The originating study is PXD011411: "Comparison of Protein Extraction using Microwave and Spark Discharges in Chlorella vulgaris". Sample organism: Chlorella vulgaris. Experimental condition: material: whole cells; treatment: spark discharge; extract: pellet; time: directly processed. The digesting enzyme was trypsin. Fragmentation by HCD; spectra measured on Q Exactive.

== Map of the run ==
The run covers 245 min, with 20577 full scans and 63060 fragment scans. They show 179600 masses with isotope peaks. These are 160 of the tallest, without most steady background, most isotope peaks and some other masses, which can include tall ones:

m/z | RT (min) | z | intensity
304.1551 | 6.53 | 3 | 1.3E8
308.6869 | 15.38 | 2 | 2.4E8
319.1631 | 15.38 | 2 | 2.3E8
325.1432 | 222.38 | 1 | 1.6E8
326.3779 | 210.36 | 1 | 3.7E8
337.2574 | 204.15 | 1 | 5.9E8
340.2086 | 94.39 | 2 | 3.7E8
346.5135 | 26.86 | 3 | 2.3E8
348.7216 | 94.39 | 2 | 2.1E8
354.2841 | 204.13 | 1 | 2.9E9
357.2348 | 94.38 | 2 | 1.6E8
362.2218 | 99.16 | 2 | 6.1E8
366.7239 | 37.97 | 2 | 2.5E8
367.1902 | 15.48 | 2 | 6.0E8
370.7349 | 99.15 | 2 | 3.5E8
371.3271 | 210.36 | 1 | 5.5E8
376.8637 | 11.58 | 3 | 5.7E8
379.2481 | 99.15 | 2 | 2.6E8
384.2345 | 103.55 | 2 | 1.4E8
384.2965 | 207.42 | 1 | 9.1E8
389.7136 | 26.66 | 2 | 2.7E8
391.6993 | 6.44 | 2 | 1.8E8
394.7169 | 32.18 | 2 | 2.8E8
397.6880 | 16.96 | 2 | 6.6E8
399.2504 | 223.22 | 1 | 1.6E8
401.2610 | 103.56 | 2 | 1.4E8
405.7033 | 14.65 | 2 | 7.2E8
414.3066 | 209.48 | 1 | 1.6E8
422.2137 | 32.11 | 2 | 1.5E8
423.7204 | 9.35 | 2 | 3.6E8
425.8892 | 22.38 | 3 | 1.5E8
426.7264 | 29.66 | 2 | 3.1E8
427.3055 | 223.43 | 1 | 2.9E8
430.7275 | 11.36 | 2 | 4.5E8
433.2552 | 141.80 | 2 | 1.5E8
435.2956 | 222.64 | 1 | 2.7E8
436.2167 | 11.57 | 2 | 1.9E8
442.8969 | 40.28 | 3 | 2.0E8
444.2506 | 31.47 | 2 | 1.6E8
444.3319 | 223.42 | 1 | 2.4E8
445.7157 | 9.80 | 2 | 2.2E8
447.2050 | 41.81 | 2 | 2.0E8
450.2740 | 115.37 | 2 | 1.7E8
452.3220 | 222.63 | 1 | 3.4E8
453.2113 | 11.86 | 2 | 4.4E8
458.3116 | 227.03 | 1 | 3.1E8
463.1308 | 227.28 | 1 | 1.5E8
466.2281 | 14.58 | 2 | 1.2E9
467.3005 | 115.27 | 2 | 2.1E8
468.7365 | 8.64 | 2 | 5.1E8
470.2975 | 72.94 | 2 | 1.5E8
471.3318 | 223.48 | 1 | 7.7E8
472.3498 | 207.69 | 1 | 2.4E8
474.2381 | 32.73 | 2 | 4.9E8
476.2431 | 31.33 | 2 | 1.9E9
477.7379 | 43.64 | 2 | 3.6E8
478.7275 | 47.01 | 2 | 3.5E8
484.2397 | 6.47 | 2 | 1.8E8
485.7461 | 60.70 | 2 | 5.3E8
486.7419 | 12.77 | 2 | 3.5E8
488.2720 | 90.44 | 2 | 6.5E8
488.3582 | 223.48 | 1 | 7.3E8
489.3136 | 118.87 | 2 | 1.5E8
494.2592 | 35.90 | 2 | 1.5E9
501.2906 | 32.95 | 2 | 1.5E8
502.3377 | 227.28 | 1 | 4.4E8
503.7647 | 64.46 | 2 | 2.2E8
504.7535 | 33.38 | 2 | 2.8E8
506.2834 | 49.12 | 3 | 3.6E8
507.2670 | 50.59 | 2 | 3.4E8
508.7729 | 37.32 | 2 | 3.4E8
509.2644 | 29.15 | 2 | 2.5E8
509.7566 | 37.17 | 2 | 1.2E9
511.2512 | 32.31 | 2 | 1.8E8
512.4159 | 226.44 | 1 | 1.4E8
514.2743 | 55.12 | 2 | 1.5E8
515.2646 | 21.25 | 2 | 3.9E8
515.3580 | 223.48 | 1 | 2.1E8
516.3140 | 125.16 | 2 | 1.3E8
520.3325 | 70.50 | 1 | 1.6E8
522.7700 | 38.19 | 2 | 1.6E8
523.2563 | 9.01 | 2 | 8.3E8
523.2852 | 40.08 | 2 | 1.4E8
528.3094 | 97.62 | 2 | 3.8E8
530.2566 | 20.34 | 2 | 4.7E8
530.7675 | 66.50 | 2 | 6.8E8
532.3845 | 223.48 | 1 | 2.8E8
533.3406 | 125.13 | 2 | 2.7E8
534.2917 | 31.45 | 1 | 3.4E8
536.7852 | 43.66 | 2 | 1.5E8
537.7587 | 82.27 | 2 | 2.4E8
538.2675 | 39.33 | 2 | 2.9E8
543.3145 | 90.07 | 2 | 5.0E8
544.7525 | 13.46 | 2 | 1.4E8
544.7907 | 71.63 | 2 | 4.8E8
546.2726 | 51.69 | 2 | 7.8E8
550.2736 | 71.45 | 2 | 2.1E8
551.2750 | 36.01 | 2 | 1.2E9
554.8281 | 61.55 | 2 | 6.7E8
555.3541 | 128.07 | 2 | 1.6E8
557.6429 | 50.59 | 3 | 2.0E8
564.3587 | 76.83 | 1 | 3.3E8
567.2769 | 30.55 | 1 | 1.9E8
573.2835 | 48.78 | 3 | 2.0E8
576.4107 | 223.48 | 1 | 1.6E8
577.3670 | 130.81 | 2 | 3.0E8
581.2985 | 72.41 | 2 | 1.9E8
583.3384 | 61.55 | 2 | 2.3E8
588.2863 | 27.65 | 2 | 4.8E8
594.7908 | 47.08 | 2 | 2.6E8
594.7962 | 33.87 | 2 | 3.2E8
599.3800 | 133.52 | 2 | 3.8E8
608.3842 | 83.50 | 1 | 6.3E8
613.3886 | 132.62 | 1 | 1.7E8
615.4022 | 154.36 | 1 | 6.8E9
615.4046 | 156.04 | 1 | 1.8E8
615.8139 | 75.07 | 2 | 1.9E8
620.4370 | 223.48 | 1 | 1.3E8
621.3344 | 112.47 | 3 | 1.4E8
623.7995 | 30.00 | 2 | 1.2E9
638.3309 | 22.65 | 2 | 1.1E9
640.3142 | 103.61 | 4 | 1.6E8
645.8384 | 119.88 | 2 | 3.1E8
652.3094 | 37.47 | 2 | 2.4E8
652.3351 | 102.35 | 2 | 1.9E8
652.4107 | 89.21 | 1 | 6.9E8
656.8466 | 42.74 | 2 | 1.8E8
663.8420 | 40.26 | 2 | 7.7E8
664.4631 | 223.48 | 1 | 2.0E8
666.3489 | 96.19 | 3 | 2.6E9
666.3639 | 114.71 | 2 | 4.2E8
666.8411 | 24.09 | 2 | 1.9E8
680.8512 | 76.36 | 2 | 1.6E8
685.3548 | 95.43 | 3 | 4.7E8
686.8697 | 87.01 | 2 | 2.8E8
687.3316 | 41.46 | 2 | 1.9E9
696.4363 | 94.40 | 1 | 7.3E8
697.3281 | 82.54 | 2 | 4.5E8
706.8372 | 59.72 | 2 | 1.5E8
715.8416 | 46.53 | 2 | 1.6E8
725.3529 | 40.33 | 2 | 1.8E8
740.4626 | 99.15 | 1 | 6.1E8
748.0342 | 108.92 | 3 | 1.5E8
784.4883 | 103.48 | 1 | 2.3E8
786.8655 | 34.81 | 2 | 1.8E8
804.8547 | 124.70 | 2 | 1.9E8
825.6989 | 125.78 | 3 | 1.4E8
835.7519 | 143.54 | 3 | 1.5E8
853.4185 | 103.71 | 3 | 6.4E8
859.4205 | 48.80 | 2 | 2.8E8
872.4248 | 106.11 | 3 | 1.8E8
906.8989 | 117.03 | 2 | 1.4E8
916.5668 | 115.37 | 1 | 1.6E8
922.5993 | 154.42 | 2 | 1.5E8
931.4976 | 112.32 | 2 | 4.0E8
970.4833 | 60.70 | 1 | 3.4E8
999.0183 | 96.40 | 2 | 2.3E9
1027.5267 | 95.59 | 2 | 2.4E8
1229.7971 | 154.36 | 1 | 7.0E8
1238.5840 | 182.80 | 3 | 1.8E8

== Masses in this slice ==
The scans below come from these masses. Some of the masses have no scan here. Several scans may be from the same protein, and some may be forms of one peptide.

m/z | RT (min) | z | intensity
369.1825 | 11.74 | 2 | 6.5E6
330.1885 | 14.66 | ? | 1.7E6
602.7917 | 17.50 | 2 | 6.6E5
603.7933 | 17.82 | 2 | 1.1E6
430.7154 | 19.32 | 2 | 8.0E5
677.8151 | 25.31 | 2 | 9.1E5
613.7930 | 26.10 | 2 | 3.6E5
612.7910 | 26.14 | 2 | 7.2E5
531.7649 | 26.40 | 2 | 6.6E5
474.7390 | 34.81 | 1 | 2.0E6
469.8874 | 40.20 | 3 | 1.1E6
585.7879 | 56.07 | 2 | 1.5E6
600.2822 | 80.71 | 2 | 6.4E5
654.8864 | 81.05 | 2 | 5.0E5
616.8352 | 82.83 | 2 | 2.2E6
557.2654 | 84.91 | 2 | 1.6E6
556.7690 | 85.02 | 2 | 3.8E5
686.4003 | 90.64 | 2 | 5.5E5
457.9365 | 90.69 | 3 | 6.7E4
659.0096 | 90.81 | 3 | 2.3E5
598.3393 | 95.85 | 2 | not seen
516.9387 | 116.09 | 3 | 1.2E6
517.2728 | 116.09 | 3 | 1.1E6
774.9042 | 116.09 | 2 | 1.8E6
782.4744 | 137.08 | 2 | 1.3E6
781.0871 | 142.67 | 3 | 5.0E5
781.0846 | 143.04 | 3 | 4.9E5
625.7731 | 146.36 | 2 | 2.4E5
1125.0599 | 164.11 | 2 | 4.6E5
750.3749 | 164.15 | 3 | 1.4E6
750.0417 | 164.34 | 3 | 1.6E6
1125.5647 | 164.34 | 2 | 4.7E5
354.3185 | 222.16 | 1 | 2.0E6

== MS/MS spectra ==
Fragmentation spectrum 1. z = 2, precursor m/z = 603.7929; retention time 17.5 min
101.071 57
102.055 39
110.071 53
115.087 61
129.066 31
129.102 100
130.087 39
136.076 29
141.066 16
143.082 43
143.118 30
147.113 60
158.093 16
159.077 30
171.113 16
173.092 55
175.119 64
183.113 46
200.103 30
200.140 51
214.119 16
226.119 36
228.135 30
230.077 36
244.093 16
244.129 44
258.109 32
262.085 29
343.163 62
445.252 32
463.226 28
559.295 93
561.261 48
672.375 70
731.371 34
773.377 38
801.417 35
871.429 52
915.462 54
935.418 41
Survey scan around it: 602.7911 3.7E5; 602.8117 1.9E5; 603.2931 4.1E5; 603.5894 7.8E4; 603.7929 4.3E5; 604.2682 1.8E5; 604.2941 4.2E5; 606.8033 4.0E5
ID: AAM[+15.9949]NEINAAQR at M+2
Confidence in the match: 0.99
Runners-up: none
Peaks accounted for:
175.119,y(1)+
445.252,y(4)+
559.295,y(5)+
672.375,y(6)+
801.417,y(7)+
915.462,y(8)+
143.082,b(2)+
158.093,y(1)-NH3+
226.119,b(3)-CH4SO+
115.087,a(2)+
101.071,immonium Q
102.055,immonium E

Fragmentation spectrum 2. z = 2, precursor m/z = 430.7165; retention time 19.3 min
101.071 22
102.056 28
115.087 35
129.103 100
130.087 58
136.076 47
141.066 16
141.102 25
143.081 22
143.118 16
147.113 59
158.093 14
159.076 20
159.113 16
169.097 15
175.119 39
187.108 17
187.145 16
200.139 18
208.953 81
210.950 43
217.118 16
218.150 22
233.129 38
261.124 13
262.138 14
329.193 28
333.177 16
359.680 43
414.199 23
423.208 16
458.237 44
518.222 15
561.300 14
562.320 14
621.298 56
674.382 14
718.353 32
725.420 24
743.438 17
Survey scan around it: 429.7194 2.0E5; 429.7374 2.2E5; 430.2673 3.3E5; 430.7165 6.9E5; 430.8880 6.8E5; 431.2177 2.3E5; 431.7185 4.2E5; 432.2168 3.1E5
ID: AAPYEGPR
Confidence in the match: 0.99
Runners-up: none
Peaks accounted for:
175.119,y(1)+
329.193,y(3)+
458.237,y(4)+
621.298,y(5)+
718.353,y(6)+
359.680,y(6)++
143.081,b(2)+
158.093,y(1)-NH3+
115.087,a(2)+
102.056,immonium E
136.076,immonium Y

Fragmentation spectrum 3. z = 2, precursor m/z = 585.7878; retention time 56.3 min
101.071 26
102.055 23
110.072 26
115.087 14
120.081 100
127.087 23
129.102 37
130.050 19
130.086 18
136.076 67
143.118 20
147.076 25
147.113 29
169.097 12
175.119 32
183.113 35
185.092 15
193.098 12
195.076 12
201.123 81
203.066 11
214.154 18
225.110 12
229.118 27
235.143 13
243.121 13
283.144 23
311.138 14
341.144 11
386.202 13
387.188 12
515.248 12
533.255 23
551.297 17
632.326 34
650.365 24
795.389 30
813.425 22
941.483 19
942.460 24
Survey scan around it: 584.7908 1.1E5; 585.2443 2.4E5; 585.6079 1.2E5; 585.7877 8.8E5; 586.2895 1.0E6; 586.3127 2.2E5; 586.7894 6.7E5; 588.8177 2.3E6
ID: EVFYVEQEK
Confidence in the match: 0.99
Runners-up: none
Peaks accounted for:
147.113,y(1)+
533.255,y(4)+
632.326,y(5)+
795.389,y(6)+
942.460,y(7)+
229.118,b(2)+
129.102,y(1)-H2O+
130.086,y(1)-NH3+
386.202,y(3)-H2O+
387.188,y(3)-NH3+
515.248,y(4)-H2O+
102.055,a(1)+
201.123,a(2)+
283.144,FY-CO internal
311.138,FY internal
101.071,immonium Q
120.081,immonium F
136.076,immonium Y

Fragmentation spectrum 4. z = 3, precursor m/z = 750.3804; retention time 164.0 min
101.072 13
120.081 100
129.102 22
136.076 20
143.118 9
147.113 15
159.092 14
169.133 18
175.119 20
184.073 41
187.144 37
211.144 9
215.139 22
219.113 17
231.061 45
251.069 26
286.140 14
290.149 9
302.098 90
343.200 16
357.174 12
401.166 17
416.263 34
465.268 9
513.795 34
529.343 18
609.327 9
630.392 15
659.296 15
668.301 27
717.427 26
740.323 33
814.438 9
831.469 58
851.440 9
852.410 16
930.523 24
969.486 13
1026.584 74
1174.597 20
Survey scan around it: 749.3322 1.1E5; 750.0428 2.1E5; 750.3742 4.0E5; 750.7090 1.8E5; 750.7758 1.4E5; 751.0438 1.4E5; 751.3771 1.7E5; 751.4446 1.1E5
ID: DDAVFAALGDVDEVNSTLGLAR at M+1
Confidence in the match: 0.90
Runners-up: none
Peaks accounted for:
175.119,y(1)+
416.263,y(4)+
529.343,y(5)+
630.392,y(6)+
717.427,y(7)+
831.469,y(8)+
930.523,y(9)+
1174.597,y(11)+
231.061,b(2)+
302.098,b(3)+
401.166,b(4)+
814.438,y(8)-NH3+
187.144,TL-CO internal
215.139,TL internal
219.113,FA internal
286.140,DAV internal
290.149,FAA internal
357.174,ALGD internal
120.081,immonium F

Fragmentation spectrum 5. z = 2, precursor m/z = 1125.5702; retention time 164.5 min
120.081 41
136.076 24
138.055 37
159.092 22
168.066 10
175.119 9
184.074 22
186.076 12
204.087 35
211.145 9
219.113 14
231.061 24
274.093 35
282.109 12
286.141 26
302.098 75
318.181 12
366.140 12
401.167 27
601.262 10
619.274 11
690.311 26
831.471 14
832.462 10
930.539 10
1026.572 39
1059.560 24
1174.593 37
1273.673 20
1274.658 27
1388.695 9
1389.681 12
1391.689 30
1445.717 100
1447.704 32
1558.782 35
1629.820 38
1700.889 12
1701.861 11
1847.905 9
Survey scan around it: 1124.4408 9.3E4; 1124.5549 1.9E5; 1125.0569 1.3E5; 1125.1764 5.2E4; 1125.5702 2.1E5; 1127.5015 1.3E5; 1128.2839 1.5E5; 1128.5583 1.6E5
ID: DDAVFAALGDVDEVNSTLGLAR at M+2
Confidence in the match: 0.90
Runners-up: none
Peaks accounted for:
175.119,y(1)+
831.471,y(8)+
930.539,y(9)+
1059.560,y(10)+
1174.593,y(11)+
1273.673,y(12)+
1388.695,y(13)+
1445.717,y(14)+
1558.782,y(15)+
1629.820,y(16)+
1700.889,y(17)+
231.061,b(2)+
302.098,b(3)+
401.167,b(4)+
619.274,b(6)+
690.311,b(7)+
601.262,b(6)-H2O+
219.113,FA internal
286.141,DAV internal
318.181,AVF internal
120.081,immonium F

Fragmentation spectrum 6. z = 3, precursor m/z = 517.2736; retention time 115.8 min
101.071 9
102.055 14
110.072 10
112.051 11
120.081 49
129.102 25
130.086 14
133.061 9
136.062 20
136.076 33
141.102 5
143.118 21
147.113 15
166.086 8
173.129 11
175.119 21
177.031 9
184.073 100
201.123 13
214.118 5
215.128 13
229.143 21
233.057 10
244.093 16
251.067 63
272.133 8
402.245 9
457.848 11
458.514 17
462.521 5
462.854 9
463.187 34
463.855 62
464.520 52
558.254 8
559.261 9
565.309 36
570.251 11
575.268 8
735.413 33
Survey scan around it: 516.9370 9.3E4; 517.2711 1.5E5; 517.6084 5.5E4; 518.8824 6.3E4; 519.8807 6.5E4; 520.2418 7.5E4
ID: DQLTDAAVGIYLNR at M+1
Confidence in the match: 0.90
Runners-up: none
Peaks accounted for:
175.119,y(1)+
402.245,y(3)+
565.309,y(4)+
735.413,y(6)+
244.093,b(2)+
272.133,y(2)-NH3+
101.071,immonium Q
136.076,immonium Y

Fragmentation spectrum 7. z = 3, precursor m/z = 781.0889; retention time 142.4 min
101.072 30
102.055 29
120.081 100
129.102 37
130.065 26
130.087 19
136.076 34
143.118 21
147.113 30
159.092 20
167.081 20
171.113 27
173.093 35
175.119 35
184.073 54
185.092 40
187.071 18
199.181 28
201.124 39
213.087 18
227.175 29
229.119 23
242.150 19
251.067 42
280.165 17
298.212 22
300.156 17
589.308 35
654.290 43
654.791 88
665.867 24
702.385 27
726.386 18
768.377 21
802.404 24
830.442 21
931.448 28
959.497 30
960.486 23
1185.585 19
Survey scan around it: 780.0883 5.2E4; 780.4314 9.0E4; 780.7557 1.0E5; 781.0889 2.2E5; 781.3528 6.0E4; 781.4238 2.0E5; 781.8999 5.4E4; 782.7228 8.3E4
ID: LIAVVQEESGELLEQLQQASR at M+1
Confidence in the match: 0.90
Runners-up: none
Peaks accounted for:
175.119,y(1)+
589.308,y(5)+
702.385,y(6)+
830.442,y(7)+
959.497,y(8)+
227.175,b(2)+
298.212,b(3)+
199.181,a(2)+
101.072,immonium Q
102.055,immonium E

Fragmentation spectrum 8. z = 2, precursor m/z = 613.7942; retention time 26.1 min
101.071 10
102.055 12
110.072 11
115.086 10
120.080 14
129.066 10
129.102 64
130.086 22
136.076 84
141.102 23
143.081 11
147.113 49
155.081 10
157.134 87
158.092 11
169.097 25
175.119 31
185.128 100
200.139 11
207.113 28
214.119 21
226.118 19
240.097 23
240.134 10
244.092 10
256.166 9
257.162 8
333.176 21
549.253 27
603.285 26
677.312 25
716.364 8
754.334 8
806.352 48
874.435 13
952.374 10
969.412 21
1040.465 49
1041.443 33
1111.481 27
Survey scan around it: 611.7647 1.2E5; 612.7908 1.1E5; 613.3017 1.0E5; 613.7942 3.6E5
ID: LAAYEQSEADK at M+2
Confidence in the match: 0.99
Runners-up: none
Peaks accounted for:
147.113,y(1)+
333.176,y(3)+
549.253,y(5)+
677.312,y(6)+
806.352,y(7)+
969.412,y(8)+
1040.465,y(9)+
1111.481,y(10)+
185.128,b(2)+
256.166,b(3)+
129.102,y(1)-H2O+
130.086,y(1)-NH3+
952.374,y(8)-NH3+
157.134,a(2)+
115.086,AA-CO internal
143.081,AA internal
101.071,immonium Q
102.055,immonium E
136.076,immonium Y

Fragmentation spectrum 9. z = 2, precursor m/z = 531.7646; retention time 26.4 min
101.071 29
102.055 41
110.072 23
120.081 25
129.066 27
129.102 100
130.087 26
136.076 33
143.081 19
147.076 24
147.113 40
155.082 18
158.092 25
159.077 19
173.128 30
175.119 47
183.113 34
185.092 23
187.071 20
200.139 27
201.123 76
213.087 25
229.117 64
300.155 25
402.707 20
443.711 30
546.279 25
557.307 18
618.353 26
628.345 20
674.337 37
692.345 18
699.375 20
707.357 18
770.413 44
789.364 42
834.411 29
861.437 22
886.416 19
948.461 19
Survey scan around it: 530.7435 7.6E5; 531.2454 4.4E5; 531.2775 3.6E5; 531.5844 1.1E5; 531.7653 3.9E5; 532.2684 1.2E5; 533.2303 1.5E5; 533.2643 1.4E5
ID: VEAAAEVAM[+15.9949]R
Confidence in the match: 0.90
Runners-up: none
Peaks accounted for:
175.119,y(1)+
692.345,y(6)+
834.411,y(8)+
229.117,b(2)+
300.155,b(3)+
158.092,y(1)-NH3+
557.307,y(5)-CH4SO+
628.345,y(6)-CH4SO+
674.337,y(6)-H2O+
699.375,y(7)-CH4SO+
770.413,y(8)-CH4SO+
201.123,a(2)+
102.055,immonium E

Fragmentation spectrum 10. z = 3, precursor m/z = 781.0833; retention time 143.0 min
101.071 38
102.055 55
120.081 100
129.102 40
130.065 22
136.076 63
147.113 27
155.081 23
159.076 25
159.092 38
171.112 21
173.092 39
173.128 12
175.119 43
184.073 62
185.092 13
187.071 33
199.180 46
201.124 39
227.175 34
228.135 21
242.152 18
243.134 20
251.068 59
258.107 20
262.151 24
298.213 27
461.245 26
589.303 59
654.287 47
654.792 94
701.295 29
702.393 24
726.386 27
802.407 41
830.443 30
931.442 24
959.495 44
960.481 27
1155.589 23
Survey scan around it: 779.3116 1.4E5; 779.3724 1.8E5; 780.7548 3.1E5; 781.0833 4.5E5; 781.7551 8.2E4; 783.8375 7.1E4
ID: LIAVVQEESGELLEQLQQASR at M+1
Confidence in the match: 0.98
Runners-up: none
Peaks accounted for:
175.119,y(1)+
262.151,y(2)+
461.245,y(4)+
589.303,y(5)+
702.393,y(6)+
830.443,y(7)+
959.495,y(8)+
227.175,b(2)+
298.213,b(3)+
1155.589,b(11)+
199.180,a(2)+
101.071,immonium Q
102.055,immonium E

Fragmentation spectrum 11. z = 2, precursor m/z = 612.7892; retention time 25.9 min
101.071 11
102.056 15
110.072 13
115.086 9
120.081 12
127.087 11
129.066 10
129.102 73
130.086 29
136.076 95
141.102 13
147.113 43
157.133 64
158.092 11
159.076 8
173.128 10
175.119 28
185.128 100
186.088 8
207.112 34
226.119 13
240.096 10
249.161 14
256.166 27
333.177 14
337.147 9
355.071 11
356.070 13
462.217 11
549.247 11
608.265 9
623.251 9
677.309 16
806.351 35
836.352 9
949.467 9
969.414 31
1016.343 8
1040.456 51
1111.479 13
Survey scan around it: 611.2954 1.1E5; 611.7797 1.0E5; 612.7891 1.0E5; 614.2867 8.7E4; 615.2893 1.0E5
ID: LAAYEQSEADK
Confidence in the match: 0.99
Runners-up: none
Peaks accounted for:
147.113,y(1)+
333.177,y(3)+
462.217,y(4)+
549.247,y(5)+
677.309,y(6)+
806.351,y(7)+
969.414,y(8)+
1040.456,y(9)+
1111.479,y(10)+
185.128,b(2)+
256.166,b(3)+
129.102,y(1)-H2O+
130.086,y(1)-NH3+
157.133,a(2)+
101.071,immonium Q
102.056,immonium E
136.076,immonium Y

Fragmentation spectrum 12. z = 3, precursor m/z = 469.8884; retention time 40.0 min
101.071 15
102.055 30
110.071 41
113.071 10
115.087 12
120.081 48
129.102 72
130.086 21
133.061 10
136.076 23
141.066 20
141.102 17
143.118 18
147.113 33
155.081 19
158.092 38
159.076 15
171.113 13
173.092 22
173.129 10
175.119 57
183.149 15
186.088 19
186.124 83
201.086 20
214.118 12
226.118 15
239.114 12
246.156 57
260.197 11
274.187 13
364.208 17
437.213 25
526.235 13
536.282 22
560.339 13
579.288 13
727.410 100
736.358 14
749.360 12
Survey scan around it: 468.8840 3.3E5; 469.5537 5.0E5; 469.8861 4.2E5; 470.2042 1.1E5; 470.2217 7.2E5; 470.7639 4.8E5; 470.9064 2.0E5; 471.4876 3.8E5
ID: NAAVTHSM[+15.9949]AFDAR at M+1
Confidence in the match: 0.35
Runners-up: TGVAADSSGQPFDR, 0.30
More than one sequence is compatible with the scan.
Peaks accounted for under the best match:
175.119,y(1)+
246.156,y(2)+
579.288,y(5)+
526.235,y(9)++
186.088,b(2)+
749.360,y(7)-CH4SO+
239.114,b(3)-H2O+
158.092,a(2)+
110.071,immonium H
120.081,immonium F

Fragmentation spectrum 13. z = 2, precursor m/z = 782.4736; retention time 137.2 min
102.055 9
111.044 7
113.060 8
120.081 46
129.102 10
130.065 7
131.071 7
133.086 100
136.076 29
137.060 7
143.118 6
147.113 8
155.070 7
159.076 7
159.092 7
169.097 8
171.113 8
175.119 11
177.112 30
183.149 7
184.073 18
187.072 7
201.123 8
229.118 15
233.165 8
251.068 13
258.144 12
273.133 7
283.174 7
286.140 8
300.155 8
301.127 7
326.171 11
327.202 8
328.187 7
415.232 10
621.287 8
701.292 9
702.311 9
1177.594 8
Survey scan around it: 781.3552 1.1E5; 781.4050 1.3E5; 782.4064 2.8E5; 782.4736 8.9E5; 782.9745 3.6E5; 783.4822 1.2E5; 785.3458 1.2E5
ID: no confident match

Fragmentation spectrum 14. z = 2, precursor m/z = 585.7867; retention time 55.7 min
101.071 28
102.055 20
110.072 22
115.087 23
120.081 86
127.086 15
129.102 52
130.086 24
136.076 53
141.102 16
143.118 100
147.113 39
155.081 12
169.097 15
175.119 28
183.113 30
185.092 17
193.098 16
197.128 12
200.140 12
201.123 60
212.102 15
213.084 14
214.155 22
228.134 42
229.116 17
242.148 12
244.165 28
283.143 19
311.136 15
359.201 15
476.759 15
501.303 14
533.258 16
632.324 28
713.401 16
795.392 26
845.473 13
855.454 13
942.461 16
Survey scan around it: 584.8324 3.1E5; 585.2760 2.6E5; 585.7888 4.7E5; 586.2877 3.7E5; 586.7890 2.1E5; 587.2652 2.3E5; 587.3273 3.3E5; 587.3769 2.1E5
Same precursor as scan 3. Recurring here: scan 3's b(2)+, y(1)+, y(4)+, y(5)+, y(6)+ and y(7)+.
ID: EVFYVEQEK
Confidence in the match: 0.99
Runners-up: none
Peaks accounted for:
147.113,y(1)+
533.258,y(4)+
632.324,y(5)+
795.392,y(6)+
942.461,y(7)+
229.116,b(2)+
129.102,y(1)-H2O+
130.086,y(1)-NH3+
102.055,a(1)+
201.123,a(2)+
101.071,immonium Q
120.081,immonium F
136.076,immonium Y

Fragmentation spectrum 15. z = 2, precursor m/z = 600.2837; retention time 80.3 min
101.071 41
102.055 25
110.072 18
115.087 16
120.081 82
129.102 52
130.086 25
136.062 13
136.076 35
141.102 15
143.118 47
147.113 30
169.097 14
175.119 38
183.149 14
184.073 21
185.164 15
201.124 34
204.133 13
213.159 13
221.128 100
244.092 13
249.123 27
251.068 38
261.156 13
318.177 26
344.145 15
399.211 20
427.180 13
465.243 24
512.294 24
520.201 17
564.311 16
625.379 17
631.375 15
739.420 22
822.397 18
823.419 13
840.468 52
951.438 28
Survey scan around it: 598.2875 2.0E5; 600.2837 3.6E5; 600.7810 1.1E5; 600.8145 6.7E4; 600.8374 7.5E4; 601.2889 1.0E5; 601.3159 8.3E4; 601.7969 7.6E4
ID: TFEEEVFGGGK
Confidence in the match: 0.99
Runners-up: none
Peaks accounted for:
147.113,y(1)+
204.133,y(2)+
261.156,y(3)+
318.177,y(4)+
465.243,y(5)+
564.311,y(6)+
822.397,y(8)+
951.438,y(9)+
249.123,b(2)+
129.102,y(1)-H2O+
130.086,y(1)-NH3+
221.128,a(2)+
102.055,immonium E
120.081,immonium F

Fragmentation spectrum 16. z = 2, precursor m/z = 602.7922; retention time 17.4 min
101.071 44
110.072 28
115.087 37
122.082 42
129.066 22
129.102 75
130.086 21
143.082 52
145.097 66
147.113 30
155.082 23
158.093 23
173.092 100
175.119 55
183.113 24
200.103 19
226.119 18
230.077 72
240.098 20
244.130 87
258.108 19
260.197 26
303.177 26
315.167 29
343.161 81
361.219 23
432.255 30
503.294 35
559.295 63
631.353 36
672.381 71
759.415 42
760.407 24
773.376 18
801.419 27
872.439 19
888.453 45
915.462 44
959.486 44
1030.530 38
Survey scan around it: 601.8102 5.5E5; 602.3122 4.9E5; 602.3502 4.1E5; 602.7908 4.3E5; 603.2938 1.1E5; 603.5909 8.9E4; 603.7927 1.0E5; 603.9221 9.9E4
ID: AAM[+15.9949]NEINAAQR
Confidence in the match: 0.99
Runners-up: none
Peaks accounted for:
175.119,y(1)+
303.177,y(2)+
559.295,y(5)+
672.381,y(6)+
801.419,y(7)+
915.462,y(8)+
143.082,b(2)+
158.093,y(1)-NH3+
226.119,b(3)-CH4SO+
115.087,a(2)+
101.071,immonium Q
Likely interfering peptide: TAAAEQQAASVR, 2+, precursor 601.81. Ions: b(2)+ 173.092, b(3)+ 244.130, b(4)+ 315.167, y(3)+ 361.219, y(4)+ 432.255, y(5)+ 503.294, y(6)+ 631.353, y(7)+ 759.415, y(8)+ 888.453, y(9)+ 959.486, y(10)+ 1030.530

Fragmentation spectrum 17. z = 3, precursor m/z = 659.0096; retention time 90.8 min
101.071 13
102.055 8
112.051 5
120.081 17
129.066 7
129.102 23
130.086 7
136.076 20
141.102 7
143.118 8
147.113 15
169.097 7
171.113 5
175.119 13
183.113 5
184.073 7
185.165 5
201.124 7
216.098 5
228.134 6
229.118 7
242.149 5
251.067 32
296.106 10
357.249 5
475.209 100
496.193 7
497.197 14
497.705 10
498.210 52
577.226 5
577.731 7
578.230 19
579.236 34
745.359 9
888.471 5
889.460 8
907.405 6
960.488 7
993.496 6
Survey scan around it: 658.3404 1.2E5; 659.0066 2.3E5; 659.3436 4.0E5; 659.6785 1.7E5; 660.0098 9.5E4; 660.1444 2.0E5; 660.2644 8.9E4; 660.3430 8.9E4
ID: QVQPAYSQLASAEEIAAAK
Confidence in the match: 0.60
Runners-up: none
Peaks accounted for:
147.113,y(1)+
889.460,y(9)+
960.488,y(10)+
228.134,b(2)+
129.102,y(1)-H2O+
130.086,y(1)-NH3+
201.124,y(2)-NH3+
101.071,a(1)+
102.055,immonium E
136.076,immonium Y

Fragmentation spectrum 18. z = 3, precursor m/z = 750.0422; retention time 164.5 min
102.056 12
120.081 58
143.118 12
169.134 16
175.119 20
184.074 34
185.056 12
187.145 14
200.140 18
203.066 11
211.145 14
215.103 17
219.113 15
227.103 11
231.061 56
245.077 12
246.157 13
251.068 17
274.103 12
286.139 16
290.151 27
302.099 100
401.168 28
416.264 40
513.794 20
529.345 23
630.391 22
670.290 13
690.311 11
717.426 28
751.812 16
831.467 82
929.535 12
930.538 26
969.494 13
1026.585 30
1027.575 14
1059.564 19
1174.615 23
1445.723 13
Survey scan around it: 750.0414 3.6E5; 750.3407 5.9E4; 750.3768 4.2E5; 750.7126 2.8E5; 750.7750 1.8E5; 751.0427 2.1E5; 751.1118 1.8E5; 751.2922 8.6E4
ID: DDAVFAALGDVDEVNSTLGLAR
Confidence in the match: 0.99
Runners-up: none
Peaks accounted for:
175.119,y(1)+
246.157,y(2)+
416.264,y(4)+
529.345,y(5)+
630.391,y(6)+
717.426,y(7)+
831.467,y(8)+
930.538,y(9)+
1174.615,y(11)+
1445.723,y(14)+
231.061,b(2)+
302.099,b(3)+
401.168,b(4)+
690.311,b(7)+
203.066,a(2)+
274.103,a(3)+
215.103,DV internal
219.113,FA internal
245.077,DE internal
286.139,DAV internal
290.151,FAA internal
102.056,immonium E
120.081,immonium F

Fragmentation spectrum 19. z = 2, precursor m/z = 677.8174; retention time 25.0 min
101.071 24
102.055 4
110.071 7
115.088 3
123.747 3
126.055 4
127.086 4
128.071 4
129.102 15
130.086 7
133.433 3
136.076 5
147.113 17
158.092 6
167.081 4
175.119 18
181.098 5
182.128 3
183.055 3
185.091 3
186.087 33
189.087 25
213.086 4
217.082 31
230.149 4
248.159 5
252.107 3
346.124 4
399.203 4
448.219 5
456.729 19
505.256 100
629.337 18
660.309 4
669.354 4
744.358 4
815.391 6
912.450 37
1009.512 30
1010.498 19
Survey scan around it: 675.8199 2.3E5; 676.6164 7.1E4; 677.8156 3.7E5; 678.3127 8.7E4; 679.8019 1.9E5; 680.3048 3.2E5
ID: SEEPPADNSGPVR
Confidence in the match: 0.99
Runners-up: none
Peaks accounted for:
175.119,y(1)+
629.337,y(6)+
744.358,y(7)+
815.391,y(8)+
912.450,y(9)+
456.729,y(9)++
1009.512,y(10)+
505.256,y(10)++
217.082,b(2)+
346.124,b(3)+
158.092,y(1)-NH3+
399.203,y(8)-H2O++
448.219,y(9)-NH3++
189.087,a(2)+
102.055,immonium E

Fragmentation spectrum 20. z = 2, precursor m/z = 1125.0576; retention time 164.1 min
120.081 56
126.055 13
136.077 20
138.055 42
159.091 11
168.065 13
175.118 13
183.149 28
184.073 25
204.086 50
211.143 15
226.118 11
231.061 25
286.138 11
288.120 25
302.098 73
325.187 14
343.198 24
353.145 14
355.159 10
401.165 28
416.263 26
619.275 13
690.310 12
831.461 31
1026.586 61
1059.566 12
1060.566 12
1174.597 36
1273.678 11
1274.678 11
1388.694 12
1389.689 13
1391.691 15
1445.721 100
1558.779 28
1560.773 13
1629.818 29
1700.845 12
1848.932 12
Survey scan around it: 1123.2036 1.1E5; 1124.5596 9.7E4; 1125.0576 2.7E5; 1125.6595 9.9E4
ID: DDAVFAALGDVDEVNSTLGLAR at M+1
Confidence in the match: 0.99
Runners-up: none
Peaks accounted for:
175.118,y(1)+
416.263,y(4)+
831.461,y(8)+
1059.566,y(10)+
1174.597,y(11)+
1273.678,y(12)+
1388.694,y(13)+
1445.721,y(14)+
1558.779,y(15)+
1629.818,y(16)+
231.061,b(2)+
302.098,b(3)+
401.165,b(4)+
619.275,b(6)+
690.310,b(7)+
286.138,DAV internal
120.081,immonium F
1060.566,y(10)+ M+1
1274.678,y(12)+ M+1
1389.689,y(13)+ M+1

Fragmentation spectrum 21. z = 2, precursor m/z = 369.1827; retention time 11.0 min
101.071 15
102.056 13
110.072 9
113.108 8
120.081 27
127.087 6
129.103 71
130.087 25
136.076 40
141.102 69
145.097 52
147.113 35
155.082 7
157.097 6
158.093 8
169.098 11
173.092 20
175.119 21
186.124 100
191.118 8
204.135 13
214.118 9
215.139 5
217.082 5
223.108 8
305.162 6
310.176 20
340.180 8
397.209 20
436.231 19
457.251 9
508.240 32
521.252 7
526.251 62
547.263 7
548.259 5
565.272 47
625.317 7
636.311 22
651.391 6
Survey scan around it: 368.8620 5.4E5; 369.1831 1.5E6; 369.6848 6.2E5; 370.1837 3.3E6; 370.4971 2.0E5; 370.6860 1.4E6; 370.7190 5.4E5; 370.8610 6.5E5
ID: TAVM[+15.9949]SGR
Confidence in the match: 0.50
Runners-up: none
Peaks accounted for:
175.119,y(1)+
565.272,y(5)+
636.311,y(6)+
173.092,b(2)+
158.093,y(1)-NH3+
547.263,y(5)-H2O+
548.259,y(5)-NH3+
155.082,b(2)-H2O+
145.097,a(2)+

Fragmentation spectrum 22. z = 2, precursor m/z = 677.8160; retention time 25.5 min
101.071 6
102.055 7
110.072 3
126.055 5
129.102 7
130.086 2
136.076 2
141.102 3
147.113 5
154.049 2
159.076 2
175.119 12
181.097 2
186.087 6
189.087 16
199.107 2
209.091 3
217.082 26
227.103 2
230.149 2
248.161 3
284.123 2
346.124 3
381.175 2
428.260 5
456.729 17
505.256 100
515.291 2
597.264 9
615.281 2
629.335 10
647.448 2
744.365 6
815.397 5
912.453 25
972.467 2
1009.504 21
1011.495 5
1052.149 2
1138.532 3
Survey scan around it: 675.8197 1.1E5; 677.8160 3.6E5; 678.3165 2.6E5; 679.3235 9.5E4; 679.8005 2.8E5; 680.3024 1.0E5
Same precursor as scan 19. Shared peaks include that scan's y(1)+, y(6)+, y(7)+, y(8)+, y(9)+, y(9)++, y(10)+ and y(10)++.
ID: SEEPPADNSGPVR
Confidence in the match: 0.99
Runners-up: none
Peaks accounted for:
175.119,y(1)+
428.260,y(4)+
515.291,y(5)+
629.335,y(6)+
744.365,y(7)+
815.397,y(8)+
912.453,y(9)+
456.729,y(9)++
1009.504,y(10)+
505.256,y(10)++
217.082,b(2)+
346.124,b(3)+
189.087,a(2)+
199.107,EP-CO internal
209.091,EP-H2O internal
227.103,EP internal
284.123,PAD internal
381.175,PPAD internal
102.055,immonium E

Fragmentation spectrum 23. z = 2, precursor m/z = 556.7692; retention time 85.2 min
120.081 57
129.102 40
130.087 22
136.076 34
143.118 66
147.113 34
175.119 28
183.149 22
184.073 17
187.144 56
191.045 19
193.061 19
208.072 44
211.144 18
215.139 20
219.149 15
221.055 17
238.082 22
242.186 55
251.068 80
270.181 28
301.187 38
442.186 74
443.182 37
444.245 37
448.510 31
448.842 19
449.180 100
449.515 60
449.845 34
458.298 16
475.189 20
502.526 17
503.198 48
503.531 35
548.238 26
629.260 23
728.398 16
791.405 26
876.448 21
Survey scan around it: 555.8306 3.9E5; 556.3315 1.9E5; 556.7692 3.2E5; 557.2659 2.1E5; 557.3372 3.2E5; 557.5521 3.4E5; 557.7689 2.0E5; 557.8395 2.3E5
ID: M[+15.9949]GLDDVFTAK
Confidence in the match: 0.60
Runners-up: none
Peaks accounted for:
147.113,y(1)+
129.102,y(1)-H2O+
130.087,y(1)-NH3+
301.187,y(3)-H2O+
629.260,b(6)-H2O+
120.081,immonium F

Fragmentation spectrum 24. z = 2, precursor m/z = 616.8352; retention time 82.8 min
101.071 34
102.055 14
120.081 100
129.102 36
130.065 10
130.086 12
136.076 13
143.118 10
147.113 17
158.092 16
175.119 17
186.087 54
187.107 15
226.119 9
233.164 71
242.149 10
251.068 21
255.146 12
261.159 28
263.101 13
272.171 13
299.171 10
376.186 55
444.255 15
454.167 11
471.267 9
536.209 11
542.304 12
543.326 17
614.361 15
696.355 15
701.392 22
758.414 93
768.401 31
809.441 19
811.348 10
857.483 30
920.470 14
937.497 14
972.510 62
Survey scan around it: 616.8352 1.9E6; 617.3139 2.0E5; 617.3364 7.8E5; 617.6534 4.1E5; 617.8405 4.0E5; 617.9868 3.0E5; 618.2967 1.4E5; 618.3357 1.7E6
ID: LFDVGSAVATPR
Confidence in the match: 0.99
Runners-up: none
Peaks accounted for:
175.119,y(1)+
272.171,y(2)+
444.255,y(4)+
543.326,y(5)+
614.361,y(6)+
701.392,y(7)+
758.414,y(8)+
857.483,y(9)+
972.510,y(10)+
261.159,b(2)+
376.186,b(3)+
158.092,y(1)-NH3+
255.146,y(2)-NH3+
299.171,y(6)-NH3++
233.164,a(2)+
242.149,AVA internal
263.101,FD internal
120.081,immonium F

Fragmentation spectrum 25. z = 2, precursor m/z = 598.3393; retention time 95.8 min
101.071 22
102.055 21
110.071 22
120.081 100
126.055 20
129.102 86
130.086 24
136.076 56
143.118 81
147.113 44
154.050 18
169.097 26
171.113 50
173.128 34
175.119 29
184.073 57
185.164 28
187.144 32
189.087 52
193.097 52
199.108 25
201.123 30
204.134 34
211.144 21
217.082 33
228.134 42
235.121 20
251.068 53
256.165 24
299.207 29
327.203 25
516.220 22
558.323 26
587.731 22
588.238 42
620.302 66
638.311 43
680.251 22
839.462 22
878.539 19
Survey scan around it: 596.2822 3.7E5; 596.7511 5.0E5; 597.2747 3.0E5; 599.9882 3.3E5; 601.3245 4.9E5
ID: GYPTLVFVTAK
Confidence in the match: 0.60
Runners-up: none
Peaks accounted for:
147.113,y(1)+
878.539,y(8)+
129.102,y(1)-H2O+
130.086,y(1)-NH3+
201.123,y(2)-NH3+
193.097,a(2)+
120.081,immonium F
136.076,immonium Y

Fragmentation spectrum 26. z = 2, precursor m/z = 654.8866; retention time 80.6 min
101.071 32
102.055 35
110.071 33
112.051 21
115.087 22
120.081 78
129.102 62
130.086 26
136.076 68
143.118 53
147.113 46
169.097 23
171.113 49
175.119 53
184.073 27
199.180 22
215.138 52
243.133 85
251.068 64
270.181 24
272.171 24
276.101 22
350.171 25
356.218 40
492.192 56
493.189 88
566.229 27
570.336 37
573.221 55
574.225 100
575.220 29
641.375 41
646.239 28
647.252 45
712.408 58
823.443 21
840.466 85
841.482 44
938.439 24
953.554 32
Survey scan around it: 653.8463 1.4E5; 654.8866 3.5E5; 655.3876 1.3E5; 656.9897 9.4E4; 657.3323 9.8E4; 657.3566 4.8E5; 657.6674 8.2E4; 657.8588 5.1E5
ID: ELLIQAAGPAAVR
Confidence in the match: 0.99
Runners-up: none
Peaks accounted for:
175.119,y(1)+
570.336,y(6)+
641.375,y(7)+
712.408,y(8)+
840.466,y(9)+
953.554,y(10)+
243.133,b(2)+
356.218,b(3)+
823.443,y(9)-NH3+
102.055,a(1)+
215.138,a(2)+
101.071,immonium Q

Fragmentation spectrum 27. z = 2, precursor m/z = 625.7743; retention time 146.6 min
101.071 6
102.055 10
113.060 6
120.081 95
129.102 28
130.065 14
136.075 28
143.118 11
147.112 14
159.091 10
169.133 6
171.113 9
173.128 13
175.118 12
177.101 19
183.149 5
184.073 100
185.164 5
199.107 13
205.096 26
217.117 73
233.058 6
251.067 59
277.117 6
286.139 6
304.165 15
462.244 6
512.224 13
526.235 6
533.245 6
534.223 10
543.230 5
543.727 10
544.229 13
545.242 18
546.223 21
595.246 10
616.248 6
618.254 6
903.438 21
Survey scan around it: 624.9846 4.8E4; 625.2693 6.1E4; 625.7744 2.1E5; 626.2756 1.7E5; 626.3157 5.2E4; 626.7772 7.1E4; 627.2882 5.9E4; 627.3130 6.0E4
ID: unassigned

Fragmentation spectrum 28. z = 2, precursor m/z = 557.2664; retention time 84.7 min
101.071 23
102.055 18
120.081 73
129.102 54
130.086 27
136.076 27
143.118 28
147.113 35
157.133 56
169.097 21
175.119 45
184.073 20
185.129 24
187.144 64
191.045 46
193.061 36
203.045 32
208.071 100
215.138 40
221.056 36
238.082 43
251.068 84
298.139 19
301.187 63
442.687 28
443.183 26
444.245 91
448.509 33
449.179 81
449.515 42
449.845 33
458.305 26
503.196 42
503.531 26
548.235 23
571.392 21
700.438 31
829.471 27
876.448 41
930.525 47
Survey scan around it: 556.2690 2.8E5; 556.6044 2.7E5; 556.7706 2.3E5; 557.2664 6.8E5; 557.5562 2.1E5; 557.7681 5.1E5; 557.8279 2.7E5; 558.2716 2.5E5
ID: M[+15.9949]GLDDVFTAK at M+1
Confidence in the match: 0.45
Runners-up: none
Peaks accounted for:
147.113,y(1)+
129.102,y(1)-H2O+
130.086,y(1)-NH3+
301.187,y(3)-H2O+
120.081,immonium F

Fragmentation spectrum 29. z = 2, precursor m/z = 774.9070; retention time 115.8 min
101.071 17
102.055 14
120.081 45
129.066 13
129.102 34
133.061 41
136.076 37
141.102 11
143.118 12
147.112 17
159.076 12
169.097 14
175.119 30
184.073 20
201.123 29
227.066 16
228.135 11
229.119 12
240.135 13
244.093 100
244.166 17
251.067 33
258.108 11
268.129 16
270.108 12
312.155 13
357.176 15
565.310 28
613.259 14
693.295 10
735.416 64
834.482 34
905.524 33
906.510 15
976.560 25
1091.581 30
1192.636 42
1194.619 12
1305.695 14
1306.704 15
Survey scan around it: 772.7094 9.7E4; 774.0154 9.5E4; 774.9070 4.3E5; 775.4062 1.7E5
ID: DQLTDAAVGIYLNR
Confidence in the match: 0.99
Runners-up: none
Peaks accounted for:
175.119,y(1)+
565.310,y(4)+
735.416,y(6)+
834.482,y(7)+
905.524,y(8)+
976.560,y(9)+
1091.581,y(10)+
1192.636,y(11)+
244.093,b(2)+
357.176,b(3)+
227.066,b(2)-NH3+
228.135,LN internal
258.108,DAA internal
101.071,immonium Q
136.076,immonium Y

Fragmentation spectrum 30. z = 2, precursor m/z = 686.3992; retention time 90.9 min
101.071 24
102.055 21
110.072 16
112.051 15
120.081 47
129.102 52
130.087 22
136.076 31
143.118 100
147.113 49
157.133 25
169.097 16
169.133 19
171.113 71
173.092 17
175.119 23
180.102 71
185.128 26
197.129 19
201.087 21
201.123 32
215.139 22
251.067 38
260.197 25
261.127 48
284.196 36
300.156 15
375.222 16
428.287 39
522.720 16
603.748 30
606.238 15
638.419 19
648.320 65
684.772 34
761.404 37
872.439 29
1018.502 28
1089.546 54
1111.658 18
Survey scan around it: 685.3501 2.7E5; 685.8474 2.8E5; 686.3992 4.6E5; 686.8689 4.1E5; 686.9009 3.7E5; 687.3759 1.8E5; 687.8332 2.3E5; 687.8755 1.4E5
ID: LM[+15.9949]IATSTPLPALK
Confidence in the match: 0.90
Runners-up: none
Peaks accounted for:
147.113,y(1)+
260.197,y(2)+
428.287,y(4)+
638.419,y(6)+
261.127,b(2)+
129.102,y(1)-H2O+
130.087,y(1)-NH3+
197.129,b(2)-CH4SO+
Likely interfering peptide: GIIAEQLGTDLDK, 2+, precursor 686.87. Ions: b(2)+ 171.113, b(3)+ 284.196, y(3)+ 375.222, y(6)+ 648.320, y(7)+ 761.404, y(9)+ 1018.502, y(10)+ 1089.546

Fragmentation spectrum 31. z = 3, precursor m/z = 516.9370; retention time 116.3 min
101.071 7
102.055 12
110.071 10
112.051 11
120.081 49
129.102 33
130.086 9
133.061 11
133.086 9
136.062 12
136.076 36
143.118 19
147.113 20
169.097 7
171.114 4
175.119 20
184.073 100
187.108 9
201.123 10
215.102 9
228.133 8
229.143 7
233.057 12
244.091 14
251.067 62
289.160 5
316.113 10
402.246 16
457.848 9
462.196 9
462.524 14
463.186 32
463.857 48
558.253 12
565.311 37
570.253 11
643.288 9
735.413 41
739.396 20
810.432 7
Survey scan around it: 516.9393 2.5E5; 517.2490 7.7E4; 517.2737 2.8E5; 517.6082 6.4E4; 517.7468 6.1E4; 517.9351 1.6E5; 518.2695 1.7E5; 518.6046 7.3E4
The same neutral mass as scan 29, in a different charge state and at about the same time. The peaks in common include scan 29's b(2)+, y(1)+, y(4)+ and y(6)+.
ID: DQLTDAAVGIYLNR
Confidence in the match: 0.90
Runners-up: none
Peaks accounted for:
175.119,y(1)+
289.160,y(2)+
402.246,y(3)+
565.311,y(4)+
735.413,y(6)+
244.091,b(2)+
228.133,AVG internal
101.071,immonium Q
136.076,immonium Y

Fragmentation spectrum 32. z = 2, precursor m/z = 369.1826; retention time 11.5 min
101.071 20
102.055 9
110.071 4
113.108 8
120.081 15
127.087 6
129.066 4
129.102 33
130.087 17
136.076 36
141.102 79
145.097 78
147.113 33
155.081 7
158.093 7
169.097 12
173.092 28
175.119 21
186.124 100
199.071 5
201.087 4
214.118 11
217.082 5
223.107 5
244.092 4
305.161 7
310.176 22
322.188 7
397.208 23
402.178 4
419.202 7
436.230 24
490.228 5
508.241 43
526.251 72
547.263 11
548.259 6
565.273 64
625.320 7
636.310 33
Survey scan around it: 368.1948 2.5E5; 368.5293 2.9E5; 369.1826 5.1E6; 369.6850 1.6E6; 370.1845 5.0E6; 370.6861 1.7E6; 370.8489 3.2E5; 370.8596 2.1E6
ID: TAVM[+15.9949]SGR
Confidence in the match: 0.60
Runners-up: none
Peaks accounted for:
175.119,y(1)+
565.273,y(5)+
636.310,y(6)+
173.092,b(2)+
419.202,b(4)+
158.093,y(1)-NH3+
547.263,y(5)-H2O+
548.259,y(5)-NH3+
155.081,b(2)-H2O+
145.097,a(2)+

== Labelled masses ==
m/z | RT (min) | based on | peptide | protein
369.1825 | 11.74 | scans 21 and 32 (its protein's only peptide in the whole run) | TAVM[+15.9949]SGR (uncertain) | protein disulfide-isomerase (A0A9D4YTQ2), if the peptide is right (rests on one peptide)
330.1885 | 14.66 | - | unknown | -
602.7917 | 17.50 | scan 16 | AAM[+15.9949]NEINAAQR | Band 7 domain-containing protein (A0A9D4TNB9)
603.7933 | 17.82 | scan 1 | AAM[+15.9949]NEINAAQR at M+2 | Band 7 domain-containing protein (A0A9D4TNB9)
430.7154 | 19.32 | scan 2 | AAPYEGPR | protein disulfide-isomerase (A0A9D4TZ60)
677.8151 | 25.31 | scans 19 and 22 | SEEPPADNSGPVR | protein disulfide-isomerase (A0A9D4TZ60)
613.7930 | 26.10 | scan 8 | LAAYEQSEADK at M+2 | Band 7 domain-containing protein (A0A9D4TNB9)
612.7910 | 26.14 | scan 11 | LAAYEQSEADK | Band 7 domain-containing protein (A0A9D4TNB9)
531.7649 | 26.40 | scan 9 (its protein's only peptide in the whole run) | VEAAAEVAM[+15.9949]R | Pre-mRNA-splicing factor ISY1 (A0A9D4TZR7) (rests on one peptide)
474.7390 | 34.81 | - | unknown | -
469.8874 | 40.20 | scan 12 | NAAVTHSM[+15.9949]AFDAR at M+1 (only a guess) | Galactose oxidase (A0A9D4TYF1), if the peptide is right
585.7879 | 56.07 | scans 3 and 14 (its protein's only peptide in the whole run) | EVFYVEQEK | NADH dehydrogenase [ubiquinone] 1 beta subcomplex subunit 9 (A0A9D4YT52) (rests on one peptide)
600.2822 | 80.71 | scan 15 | TFEEEVFGGGK | protein disulfide-isomerase (A0A9D4TZ60)
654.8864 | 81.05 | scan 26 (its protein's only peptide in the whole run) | ELLIQAAGPAAVR | GUN4-like domain-containing protein (A0A9D4TT40) (rests on one peptide)
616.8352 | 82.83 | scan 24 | LFDVGSAVATPR | Corrinoid adenosyltransferase MMAB (A0A9D4YVR6)
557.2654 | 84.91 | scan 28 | M[+15.9949]GLDDVFTAK at M+1 (only a guess) | Band 7 domain-containing protein (A0A9D4TNB9), if the peptide is right
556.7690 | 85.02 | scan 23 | M[+15.9949]GLDDVFTAK (uncertain) | Band 7 domain-containing protein (A0A9D4TNB9), if the peptide is right
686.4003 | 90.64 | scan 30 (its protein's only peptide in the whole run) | LM[+15.9949]IATSTPLPALK | Peptidase S8/S53 domain-containing protein (A0A9D4TJX2) (rests on one peptide)
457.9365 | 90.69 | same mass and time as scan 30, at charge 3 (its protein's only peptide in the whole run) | LM[+15.9949]IATSTPLPALK | Peptidase S8/S53 domain-containing protein (A0A9D4TJX2) (rests on one peptide)
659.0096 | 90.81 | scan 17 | QVQPAYSQLASAEEIAAAK (uncertain) | protein disulfide-isomerase (A0A9D4TZ60), if the peptide is right
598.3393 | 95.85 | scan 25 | GYPTLVFVTAK (uncertain) | protein disulfide-isomerase (A0A9D4TZ60), if the peptide is right
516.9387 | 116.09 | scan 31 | DQLTDAAVGIYLNR | Corrinoid adenosyltransferase MMAB (A0A9D4YVR6)
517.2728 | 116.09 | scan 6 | DQLTDAAVGIYLNR at M+1 | Corrinoid adenosyltransferase MMAB (A0A9D4YVR6)
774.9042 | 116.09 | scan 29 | DQLTDAAVGIYLNR | Corrinoid adenosyltransferase MMAB (A0A9D4YVR6)
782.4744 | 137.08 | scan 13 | unknown | -
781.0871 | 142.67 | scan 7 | LIAVVQEESGELLEQLQQASR at M+1 | protein disulfide-isomerase (A0A9D4TZ60)
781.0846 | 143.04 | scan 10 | LIAVVQEESGELLEQLQQASR at M+1 | protein disulfide-isomerase (A0A9D4TZ60)
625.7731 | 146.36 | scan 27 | unknown | -
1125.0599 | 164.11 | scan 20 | DDAVFAALGDVDEVNSTLGLAR at M+1 | Corrinoid adenosyltransferase MMAB (A0A9D4YVR6)
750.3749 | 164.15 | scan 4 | DDAVFAALGDVDEVNSTLGLAR at M+1 | Corrinoid adenosyltransferase MMAB (A0A9D4YVR6)
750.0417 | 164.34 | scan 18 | DDAVFAALGDVDEVNSTLGLAR | Corrinoid adenosyltransferase MMAB (A0A9D4YVR6)
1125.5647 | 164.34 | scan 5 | DDAVFAALGDVDEVNSTLGLAR at M+2 | Corrinoid adenosyltransferase MMAB (A0A9D4YVR6)
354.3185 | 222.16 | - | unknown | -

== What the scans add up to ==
- Scans 1, 8, 11 and 16: 2 peptides of Band 7 domain-containing protein (D9Q98_005035, A0A9D4TNB9). These scans cover residues 158-168 and 171-181 of its 294 residues. Scans 23 and 28 may belong here too.
- Scans 2, 7, 10, 15, 19 and 22: 4 peptides of protein disulfide-isomerase (D9Q98_000943, A0A9D4TZ60). These scans cover residues 116-123, 268-288, 359-371 and 377-387 of its 503 residues. Scans 17 and 25 may belong here too.
- Scans 4, 5, 6, 18, 20, 24, 29 and 31: 3 peptides of Corrinoid adenosyltransferase MMAB (D9Q98_005331, A0A9D4YVR6). These scans cover residues 59-80, 101-112 and 182-195 of its 232 residues.